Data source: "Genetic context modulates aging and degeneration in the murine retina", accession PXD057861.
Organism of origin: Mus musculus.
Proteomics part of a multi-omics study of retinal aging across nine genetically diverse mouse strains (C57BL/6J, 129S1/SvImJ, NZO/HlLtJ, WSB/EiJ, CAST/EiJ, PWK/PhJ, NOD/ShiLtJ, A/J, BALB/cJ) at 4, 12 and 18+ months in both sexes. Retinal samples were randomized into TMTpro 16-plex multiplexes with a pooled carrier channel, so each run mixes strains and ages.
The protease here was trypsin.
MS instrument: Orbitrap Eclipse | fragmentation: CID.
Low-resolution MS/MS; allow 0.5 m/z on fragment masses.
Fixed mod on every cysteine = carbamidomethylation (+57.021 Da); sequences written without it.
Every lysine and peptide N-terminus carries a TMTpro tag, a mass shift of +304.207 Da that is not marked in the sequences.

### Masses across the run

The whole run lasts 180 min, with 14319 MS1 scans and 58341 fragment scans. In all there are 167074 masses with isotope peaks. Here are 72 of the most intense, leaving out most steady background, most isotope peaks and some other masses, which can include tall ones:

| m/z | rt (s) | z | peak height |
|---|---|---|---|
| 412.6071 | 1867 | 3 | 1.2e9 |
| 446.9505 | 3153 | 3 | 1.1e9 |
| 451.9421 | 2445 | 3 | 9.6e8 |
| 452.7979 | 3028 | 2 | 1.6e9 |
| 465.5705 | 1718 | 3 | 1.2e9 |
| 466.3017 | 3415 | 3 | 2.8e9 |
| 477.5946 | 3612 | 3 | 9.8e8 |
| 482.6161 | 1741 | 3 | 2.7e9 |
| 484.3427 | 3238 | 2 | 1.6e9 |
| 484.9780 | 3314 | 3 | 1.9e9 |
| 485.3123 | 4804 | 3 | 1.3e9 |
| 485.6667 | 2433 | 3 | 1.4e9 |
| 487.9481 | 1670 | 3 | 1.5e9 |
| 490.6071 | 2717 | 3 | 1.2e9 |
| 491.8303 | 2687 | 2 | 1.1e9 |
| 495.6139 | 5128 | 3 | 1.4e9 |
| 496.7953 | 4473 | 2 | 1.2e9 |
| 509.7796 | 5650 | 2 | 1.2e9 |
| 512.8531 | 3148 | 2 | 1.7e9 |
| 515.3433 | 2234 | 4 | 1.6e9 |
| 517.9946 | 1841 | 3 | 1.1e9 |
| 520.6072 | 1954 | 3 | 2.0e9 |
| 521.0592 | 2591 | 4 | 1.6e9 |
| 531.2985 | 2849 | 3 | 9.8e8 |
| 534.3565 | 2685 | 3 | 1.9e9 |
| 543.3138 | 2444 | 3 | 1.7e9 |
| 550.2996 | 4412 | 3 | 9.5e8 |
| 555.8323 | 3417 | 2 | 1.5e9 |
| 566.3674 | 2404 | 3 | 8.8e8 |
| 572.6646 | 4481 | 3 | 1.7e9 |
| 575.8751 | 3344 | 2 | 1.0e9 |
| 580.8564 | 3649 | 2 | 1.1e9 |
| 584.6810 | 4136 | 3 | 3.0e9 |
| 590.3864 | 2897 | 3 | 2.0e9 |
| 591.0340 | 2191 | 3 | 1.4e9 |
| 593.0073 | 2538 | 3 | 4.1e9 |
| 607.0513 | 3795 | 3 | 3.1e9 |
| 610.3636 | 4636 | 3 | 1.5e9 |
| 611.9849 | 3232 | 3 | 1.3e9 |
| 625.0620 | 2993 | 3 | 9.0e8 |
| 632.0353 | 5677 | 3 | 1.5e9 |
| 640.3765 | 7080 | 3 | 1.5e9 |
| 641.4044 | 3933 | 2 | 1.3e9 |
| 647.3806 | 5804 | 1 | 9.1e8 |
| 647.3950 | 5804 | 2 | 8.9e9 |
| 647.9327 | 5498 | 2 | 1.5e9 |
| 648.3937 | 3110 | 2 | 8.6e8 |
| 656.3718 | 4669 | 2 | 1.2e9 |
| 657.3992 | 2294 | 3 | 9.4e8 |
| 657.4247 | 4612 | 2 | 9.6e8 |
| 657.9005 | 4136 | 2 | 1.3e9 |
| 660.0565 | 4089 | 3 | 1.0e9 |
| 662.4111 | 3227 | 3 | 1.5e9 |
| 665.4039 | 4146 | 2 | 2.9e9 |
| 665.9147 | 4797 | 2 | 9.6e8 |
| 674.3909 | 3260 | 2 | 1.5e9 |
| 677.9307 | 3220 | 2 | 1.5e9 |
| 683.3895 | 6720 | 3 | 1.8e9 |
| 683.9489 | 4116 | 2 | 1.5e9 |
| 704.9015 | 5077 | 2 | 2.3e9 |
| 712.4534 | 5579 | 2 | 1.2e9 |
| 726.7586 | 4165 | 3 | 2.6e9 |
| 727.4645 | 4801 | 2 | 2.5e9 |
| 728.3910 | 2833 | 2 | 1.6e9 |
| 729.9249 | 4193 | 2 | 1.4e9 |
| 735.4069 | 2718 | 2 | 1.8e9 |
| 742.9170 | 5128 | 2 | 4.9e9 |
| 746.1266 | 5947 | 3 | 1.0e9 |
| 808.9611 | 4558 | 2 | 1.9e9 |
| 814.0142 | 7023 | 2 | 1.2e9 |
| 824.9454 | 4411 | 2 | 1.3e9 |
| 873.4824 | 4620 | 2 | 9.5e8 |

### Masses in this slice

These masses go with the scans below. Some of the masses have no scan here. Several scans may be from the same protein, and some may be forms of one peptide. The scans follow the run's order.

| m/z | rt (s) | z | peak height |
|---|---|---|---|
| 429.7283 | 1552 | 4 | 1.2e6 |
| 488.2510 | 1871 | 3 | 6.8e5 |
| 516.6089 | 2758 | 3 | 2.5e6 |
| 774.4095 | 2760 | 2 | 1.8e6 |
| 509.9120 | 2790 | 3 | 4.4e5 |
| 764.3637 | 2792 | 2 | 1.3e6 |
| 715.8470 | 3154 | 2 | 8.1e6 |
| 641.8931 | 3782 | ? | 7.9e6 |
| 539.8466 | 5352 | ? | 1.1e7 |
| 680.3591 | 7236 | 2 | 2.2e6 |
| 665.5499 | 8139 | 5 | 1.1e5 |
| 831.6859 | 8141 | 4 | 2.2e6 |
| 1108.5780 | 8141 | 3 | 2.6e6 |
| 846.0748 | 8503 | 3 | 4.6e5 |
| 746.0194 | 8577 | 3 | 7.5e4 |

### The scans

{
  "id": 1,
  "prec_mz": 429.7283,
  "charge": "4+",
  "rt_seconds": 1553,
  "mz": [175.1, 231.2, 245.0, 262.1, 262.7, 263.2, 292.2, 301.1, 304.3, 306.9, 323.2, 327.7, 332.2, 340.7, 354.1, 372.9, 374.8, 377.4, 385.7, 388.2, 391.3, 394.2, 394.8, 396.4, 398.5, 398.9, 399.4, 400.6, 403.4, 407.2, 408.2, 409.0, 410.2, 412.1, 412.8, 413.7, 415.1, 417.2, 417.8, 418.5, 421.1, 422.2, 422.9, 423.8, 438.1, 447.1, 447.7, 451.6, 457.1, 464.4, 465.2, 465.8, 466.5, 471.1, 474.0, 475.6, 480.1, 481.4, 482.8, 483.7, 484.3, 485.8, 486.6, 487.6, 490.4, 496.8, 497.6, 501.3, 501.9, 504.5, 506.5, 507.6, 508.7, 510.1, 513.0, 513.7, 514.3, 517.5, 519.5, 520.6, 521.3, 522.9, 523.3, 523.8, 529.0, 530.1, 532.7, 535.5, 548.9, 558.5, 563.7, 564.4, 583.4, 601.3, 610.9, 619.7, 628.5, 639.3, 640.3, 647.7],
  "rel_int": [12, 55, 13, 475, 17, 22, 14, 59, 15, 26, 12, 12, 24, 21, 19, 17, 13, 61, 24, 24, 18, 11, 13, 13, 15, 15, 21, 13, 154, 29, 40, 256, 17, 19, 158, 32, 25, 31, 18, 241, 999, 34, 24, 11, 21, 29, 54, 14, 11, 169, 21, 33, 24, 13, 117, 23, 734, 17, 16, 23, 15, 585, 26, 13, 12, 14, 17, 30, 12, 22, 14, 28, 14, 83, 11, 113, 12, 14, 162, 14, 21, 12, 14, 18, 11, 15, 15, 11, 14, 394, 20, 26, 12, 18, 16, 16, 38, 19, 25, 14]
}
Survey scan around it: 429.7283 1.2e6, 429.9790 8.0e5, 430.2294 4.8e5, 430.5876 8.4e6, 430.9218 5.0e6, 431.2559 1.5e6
Sequence: RPVLCANHSDSR
Match probability: 0.99
Other possibilities: none in contention
Explained peaks:
262.1  y2
377.4  y3
418.5  b8 3+
464.4  y4
465.2  y4 iso1
474.0  y8 2+
485.8  b10 3+
558.5  b2 or b7 2+
628.5  y11 2+

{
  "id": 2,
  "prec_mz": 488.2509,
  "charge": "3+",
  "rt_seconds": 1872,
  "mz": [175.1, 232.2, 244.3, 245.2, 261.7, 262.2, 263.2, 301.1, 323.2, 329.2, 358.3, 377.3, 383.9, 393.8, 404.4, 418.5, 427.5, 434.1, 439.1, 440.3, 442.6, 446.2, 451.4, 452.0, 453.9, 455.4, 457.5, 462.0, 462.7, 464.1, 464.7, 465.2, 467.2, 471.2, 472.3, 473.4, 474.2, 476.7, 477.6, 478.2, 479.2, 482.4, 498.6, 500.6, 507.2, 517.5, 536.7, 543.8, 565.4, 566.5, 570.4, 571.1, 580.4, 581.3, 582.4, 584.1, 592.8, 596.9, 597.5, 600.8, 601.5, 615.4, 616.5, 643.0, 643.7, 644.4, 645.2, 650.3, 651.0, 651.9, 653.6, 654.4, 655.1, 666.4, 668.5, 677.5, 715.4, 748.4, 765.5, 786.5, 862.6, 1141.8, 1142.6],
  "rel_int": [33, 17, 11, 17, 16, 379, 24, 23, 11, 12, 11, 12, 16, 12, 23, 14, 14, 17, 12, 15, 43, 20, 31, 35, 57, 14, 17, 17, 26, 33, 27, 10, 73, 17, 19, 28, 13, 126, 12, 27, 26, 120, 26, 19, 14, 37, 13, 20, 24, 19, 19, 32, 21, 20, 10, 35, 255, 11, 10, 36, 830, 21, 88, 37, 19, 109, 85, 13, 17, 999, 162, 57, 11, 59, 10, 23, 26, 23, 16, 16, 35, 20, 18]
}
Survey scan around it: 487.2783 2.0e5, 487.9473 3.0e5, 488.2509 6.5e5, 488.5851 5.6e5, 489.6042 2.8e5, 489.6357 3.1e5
Sequence: VLCANHSDSR
Match probability: 0.99
Other possibilities: none in contention
Explained peaks:
175.1  y1
262.2  y2
301.1  y5 2+
404.4  b1
464.1  y4
482.4  precursor-H2O 3+
517.5  b2
543.8  b7 2+
601.5  b8 2+ or y5
677.5  b3
715.4  y6
748.4  b4
862.6  b5

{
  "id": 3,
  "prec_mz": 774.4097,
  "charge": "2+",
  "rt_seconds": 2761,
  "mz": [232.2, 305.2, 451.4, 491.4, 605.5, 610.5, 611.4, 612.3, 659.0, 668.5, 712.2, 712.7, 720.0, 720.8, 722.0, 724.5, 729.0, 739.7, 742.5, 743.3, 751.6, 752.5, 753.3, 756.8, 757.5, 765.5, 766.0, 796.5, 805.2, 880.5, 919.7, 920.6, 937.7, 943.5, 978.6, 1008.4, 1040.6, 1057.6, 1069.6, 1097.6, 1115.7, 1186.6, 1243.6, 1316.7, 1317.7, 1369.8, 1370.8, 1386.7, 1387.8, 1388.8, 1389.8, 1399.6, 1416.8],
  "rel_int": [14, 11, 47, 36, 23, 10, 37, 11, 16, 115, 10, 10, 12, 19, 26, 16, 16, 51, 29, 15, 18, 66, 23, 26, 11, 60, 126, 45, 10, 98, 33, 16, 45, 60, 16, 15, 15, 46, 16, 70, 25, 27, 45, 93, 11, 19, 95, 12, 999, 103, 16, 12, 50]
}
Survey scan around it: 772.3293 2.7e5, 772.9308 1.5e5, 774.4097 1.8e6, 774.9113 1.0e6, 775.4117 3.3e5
Sequence: GENFQGCK
Match probability: 0.99
Other possibilities: none in contention
Explained peaks:
451.4  y1
491.4  b2
605.5  b3
611.4  y2
612.3  y2 iso1
668.5  y3
752.5  b4
765.5  precursor-H2O 2+
796.5  y4
880.5  b5
919.7  b6-H2O
920.6  b6-H2O iso1
937.7  b6
943.5  y5
1057.6  y6
1097.6  b7
1186.6  y7

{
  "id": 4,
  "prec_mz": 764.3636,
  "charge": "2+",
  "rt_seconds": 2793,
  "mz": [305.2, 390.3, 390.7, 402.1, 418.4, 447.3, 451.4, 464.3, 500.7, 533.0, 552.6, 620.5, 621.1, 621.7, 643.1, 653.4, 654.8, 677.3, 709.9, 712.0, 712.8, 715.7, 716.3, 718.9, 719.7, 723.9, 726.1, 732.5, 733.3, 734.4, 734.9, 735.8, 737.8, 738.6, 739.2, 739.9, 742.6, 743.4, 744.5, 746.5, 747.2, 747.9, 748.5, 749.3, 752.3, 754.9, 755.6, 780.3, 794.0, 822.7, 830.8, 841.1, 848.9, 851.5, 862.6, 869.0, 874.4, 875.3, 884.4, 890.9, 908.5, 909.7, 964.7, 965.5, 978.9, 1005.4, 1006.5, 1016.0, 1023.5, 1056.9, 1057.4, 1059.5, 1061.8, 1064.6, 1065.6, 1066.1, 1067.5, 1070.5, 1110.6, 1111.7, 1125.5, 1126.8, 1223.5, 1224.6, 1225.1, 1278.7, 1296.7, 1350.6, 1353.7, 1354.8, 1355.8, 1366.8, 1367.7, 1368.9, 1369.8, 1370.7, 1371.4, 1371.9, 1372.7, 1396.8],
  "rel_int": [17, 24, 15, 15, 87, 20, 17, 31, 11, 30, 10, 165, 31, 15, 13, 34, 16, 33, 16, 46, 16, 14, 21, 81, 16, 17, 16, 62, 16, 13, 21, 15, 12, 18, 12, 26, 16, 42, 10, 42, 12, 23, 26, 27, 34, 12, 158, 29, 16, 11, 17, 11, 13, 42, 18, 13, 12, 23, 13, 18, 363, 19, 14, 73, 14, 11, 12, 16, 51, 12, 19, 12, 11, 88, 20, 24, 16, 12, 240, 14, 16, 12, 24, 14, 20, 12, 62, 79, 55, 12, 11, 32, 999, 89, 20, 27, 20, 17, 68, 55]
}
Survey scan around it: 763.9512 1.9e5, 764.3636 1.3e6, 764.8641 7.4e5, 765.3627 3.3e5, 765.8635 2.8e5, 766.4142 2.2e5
Sequence: LSDCANVCER
Match probability: 0.99
Other possibilities: none in contention
Explained peaks:
418.4  b1
447.3  y3-NH3
464.3  y3
620.5  b3
748.5  y6
755.6  precursor-H2O 2+
851.5  b5
908.5  y7
909.7  y7 iso1
965.5  b6
1023.5  y8
1064.6  b7
1065.6  b7 iso1
1110.6  y9
1111.7  y9 iso1
1353.7  b9
1354.8  b9 iso1

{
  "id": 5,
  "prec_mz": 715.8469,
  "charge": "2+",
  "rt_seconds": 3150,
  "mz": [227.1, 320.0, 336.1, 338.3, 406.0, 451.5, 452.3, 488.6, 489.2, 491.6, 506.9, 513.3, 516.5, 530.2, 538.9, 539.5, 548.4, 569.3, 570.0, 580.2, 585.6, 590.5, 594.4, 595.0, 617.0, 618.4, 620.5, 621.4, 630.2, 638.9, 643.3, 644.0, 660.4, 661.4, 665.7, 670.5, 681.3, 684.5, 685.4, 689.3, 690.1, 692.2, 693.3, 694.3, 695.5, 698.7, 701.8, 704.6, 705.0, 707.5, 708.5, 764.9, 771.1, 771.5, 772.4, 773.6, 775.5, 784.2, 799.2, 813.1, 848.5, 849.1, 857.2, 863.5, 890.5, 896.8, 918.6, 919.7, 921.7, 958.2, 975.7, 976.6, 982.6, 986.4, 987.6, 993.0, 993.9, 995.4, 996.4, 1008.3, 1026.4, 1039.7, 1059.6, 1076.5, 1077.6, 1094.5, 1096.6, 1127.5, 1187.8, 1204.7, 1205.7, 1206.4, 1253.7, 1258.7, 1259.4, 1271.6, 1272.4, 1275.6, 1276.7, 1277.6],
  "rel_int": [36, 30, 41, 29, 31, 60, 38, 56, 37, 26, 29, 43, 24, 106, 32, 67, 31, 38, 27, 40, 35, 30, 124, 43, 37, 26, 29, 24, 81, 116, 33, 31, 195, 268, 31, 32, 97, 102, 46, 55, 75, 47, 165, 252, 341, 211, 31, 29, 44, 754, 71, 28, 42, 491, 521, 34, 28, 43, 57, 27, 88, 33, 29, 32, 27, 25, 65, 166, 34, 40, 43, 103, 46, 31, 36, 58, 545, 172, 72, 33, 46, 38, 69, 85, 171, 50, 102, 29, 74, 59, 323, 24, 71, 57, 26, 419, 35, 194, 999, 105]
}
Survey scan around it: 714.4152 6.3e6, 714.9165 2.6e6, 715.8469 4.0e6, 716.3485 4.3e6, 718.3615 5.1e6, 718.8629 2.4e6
Sequence: TYSDFGTQAH
Match probability: 0.99
Other possibilities: none in contention
Explained peaks:
227.1  y2
338.3  y3-NH3
569.3  b2
660.4  y6
771.5  b4
775.5  y7
918.6  b5
975.7  b6
1076.5  b7
1204.7  b8
1258.7  b9-NH3
1275.6  b9

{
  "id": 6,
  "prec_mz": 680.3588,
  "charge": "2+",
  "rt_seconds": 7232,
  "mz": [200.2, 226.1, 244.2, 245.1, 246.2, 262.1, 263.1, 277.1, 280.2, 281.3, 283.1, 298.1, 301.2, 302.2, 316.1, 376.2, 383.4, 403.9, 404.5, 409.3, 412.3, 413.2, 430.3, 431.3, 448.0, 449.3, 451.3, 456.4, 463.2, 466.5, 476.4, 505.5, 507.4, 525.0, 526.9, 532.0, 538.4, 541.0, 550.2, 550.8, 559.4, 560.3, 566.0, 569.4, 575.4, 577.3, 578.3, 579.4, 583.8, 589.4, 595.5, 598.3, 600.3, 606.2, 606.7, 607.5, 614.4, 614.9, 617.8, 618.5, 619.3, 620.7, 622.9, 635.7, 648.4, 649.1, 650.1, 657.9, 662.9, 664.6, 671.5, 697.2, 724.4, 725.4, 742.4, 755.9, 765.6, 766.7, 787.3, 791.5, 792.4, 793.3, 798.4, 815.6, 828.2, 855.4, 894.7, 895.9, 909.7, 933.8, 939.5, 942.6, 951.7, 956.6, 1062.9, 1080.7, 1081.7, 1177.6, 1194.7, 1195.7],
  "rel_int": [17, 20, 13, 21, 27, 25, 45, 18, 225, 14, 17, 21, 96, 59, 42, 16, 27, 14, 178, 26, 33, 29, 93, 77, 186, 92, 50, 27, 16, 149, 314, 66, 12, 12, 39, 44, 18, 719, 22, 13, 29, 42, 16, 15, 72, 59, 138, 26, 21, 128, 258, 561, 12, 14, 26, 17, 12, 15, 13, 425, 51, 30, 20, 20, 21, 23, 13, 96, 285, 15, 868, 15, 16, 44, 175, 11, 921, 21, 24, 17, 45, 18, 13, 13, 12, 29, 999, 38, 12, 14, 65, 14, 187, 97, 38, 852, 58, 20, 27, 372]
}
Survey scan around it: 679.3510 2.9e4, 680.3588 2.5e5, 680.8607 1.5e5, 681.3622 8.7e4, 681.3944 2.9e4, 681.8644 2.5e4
Sequence: VTLFEGENF
Match probability: 0.99
Other possibilities: none in contention
Explained peaks:
280.2  y2
404.5  b1
409.3  y3
449.3  y4-NH3
466.5  y4
505.5  b2
577.3  y5-H2O
578.3  y5-NH3
579.4  y5-NH3 iso1
595.5  y5
618.5  b3
671.5  precursor-H2O 2+
725.4  y6-NH3
742.4  y6
765.6  b4
766.7  b4 iso1
894.7  b5
939.5  y8-NH3
951.7  b6
956.6  y8
1062.9  b7-H2O
1080.7  b7
1081.7  b7 iso1
1194.7  b8

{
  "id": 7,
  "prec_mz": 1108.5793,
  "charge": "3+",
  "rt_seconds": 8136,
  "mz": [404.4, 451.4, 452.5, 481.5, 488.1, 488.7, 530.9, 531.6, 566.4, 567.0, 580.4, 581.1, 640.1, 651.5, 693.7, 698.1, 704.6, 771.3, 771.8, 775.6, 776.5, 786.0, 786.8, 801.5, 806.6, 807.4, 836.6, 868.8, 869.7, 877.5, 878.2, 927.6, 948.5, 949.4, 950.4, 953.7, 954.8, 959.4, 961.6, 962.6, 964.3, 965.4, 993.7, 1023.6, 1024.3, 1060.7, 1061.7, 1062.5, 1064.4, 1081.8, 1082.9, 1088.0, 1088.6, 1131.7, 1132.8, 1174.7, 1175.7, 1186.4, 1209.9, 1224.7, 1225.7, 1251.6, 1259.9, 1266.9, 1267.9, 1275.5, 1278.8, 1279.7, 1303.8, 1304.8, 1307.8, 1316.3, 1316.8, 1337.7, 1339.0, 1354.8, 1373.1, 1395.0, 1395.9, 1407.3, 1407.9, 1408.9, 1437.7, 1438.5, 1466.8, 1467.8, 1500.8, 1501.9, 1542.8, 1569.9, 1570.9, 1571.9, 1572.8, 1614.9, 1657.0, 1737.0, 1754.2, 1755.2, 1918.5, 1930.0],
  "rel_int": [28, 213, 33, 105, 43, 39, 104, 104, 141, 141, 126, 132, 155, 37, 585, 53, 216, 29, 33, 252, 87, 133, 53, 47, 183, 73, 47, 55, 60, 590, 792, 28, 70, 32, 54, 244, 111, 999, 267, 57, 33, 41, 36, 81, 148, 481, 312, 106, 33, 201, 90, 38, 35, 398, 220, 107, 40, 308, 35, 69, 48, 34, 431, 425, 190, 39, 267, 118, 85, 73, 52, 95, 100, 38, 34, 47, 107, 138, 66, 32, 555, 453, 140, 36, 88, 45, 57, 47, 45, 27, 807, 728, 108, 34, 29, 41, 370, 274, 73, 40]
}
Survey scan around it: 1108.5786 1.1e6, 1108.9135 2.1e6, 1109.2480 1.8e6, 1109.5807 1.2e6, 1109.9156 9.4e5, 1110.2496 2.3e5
Sequence: VENGAWVAFEYPDFQGQQFILEK
Match probability: 0.99
Other possibilities: none in contention
Explained peaks:
404.4  b1
451.4  y1
452.5  y1 iso1
481.5  b6 2+
530.9  b7 2+
580.4  y2
640.1  b9 2+
693.7  y3
698.1  y9 2+
704.6  b4
775.6  b5
776.5  b5 iso1
786.0  b11 2+
806.6  y4
807.4  y4 iso1
877.5  y12 2+
953.7  y5
954.8  y5 iso1
959.4  y13 2+
961.6  b6
962.6  b6 iso1
1023.6  y14 2+
1060.7  b7
1061.7  b7 iso1
1081.8  y6
1082.9  y6 iso1
1131.7  b8
1186.4  b18 2+
1209.9  y7
1259.9  b19 2+
1266.9  y8
1267.9  y8 iso1
1275.5  y18 2+
1278.8  b9
1279.7  b9 iso1
1316.3  b20 2+
1373.1  b21 2+
1395.0  y9
1395.9  y9 iso1
1407.9  b10
1408.9  b10 iso1
1437.7  b22 2+
1570.9  b11
1571.9  b11 iso1
1657.0  y11
1737.0  y12-NH3
1754.2  y12
1755.2  y12 iso1
1930.0  b14

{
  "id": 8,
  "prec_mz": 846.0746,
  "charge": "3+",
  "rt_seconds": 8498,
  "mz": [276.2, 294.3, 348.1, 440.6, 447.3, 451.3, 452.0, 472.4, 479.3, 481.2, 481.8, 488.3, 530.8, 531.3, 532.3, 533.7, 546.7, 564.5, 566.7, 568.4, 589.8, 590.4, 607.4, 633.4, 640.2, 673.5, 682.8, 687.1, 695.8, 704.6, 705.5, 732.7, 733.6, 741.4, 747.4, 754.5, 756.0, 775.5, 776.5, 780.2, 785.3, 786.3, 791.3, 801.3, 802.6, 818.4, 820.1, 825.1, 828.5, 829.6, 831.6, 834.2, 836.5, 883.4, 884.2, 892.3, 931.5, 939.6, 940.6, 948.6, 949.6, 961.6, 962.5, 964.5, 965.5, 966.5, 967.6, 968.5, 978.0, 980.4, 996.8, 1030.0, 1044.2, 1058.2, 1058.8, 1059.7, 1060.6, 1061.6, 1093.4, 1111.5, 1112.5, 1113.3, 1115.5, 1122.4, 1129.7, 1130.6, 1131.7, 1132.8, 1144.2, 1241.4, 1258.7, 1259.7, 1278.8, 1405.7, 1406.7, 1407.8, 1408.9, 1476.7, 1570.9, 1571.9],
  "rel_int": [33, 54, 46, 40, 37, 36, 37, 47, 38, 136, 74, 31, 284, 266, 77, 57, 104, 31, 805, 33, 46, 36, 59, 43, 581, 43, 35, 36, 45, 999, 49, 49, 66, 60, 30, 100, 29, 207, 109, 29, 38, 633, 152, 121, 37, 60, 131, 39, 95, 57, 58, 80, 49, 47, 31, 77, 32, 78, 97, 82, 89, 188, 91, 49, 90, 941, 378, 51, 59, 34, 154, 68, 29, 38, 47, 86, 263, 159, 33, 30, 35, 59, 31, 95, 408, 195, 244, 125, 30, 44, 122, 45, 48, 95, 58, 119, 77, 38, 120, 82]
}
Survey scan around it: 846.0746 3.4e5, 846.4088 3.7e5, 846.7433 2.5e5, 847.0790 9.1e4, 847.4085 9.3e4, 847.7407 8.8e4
Relative to scan 7, this peptide measures about 787.51 Da lighter. The peaks in common include that scan's b6, b7, b8, b9, b9 2+, b10, b11 and b11 2+. Shifted by that mass: that scan's y6 to 294.3 (y2 here), y8 to 479.3 (y4 here), y9 to 607.4 (y5 here), y12 to 966.5 (y8 here).
Sequence: VENGAWVAFEYPDFQGQQF
Match probability: 0.99
Other possibilities: none in contention
Explained peaks:
276.2  y2-H2O
294.3  y2
479.3  y4
566.7  b8 2+
607.4  y5
640.2  b9 2+
704.6  b10 2+
754.5  y6
775.5  b5
776.5  b5 iso1
786.3  b11 2+
948.6  y8-H2O
949.6  y8-NH3
961.6  b6
962.5  b6 iso1
965.5  b14 2+
966.5  y8
967.6  y8 iso1
1060.6  b7
1061.6  b7 iso1
1122.4  b17 2+
1129.7  y9
1130.6  y9 iso1
1131.7  b8
1132.8  b8 iso1
1258.7  y10
1259.7  y10 iso1
1278.8  b9
1405.7  y11
1406.7  y11 iso1
1407.8  b10
1408.9  b10 iso1
1476.7  y12
1570.9  b11
1571.9  b11 iso1

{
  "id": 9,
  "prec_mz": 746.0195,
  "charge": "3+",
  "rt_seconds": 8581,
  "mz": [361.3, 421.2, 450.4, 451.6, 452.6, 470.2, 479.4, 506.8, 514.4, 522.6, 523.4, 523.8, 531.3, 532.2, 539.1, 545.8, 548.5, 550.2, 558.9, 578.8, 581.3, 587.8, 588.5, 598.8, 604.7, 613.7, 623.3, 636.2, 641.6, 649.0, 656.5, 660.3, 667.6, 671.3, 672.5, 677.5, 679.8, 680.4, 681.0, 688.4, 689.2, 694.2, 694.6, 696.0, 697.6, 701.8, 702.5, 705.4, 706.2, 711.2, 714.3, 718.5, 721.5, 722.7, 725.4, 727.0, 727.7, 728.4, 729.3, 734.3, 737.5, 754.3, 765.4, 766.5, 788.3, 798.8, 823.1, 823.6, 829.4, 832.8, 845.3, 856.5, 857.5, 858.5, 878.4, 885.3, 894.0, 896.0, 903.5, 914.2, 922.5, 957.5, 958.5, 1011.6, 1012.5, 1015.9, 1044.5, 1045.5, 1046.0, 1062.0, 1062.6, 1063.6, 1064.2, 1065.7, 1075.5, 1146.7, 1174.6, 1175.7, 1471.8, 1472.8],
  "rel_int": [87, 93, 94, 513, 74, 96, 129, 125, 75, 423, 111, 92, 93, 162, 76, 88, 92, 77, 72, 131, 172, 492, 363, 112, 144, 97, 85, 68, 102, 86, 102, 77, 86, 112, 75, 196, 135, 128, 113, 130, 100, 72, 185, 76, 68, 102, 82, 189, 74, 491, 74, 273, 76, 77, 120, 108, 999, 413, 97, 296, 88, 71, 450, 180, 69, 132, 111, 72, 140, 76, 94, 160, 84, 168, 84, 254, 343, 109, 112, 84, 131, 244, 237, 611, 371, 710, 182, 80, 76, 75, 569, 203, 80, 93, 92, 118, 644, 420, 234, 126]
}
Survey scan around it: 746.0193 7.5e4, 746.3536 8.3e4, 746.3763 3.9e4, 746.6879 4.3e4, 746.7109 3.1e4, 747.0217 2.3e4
Sequence: FELSDDYPSLPSMGWTS
Match probability: 0.90
Other possibilities: none in contention
Explained peaks:
450.4  y4
581.3  y5
694.6  b3
727.7  b10-H2O 2+
765.4  y7
766.5  y7 iso1
878.4  y8
894.0  b13 2+
922.5  b14 2+
1011.6  b6
1012.5  b6 iso1
1015.9  b15 2+
1062.6  y10
1063.6  y10 iso1
1174.6  b7
1175.7  b7 iso1
1471.8  b10
1472.8  b10 iso1

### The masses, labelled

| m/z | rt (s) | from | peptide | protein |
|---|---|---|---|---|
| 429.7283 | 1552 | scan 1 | RPVLCANHSDSR | Cryba2 |
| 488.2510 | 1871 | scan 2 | VLCANHSDSR | Cryba2 |
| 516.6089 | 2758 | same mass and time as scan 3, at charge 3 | GENFQGCK | Cryba2 |
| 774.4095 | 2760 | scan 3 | GENFQGCK | Cryba2 |
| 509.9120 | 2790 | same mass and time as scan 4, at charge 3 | LSDCANVCER | Cryba2 |
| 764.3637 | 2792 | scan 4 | LSDCANVCER | Cryba2 |
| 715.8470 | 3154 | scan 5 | TYSDFGTQAH | Cryba2 |
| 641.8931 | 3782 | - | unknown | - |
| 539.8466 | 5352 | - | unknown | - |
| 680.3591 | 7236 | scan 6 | VTLFEGENF | Cryba2 |
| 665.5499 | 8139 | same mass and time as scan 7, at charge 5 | VENGAWVAFEYPDFQGQQFILEK | Cryba2 |
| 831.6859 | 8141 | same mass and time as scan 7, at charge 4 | VENGAWVAFEYPDFQGQQFILEK | Cryba2 |
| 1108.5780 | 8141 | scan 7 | VENGAWVAFEYPDFQGQQFILEK | Cryba2 |
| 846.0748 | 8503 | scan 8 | VENGAWVAFEYPDFQGQQF | Cryba2 |
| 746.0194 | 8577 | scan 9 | FELSDDYPSLPSMGWTS | Cryba2 |

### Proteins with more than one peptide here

- Scans 1, 2, 3, 4, 5, 6, 7, 8 and 9: 9 peptides of Beta-crystallin A2 (Cryba2, Q9JJV1). These scans cover residues 30-39, 50-72, 96-137 and 176-185 of its 197 residues.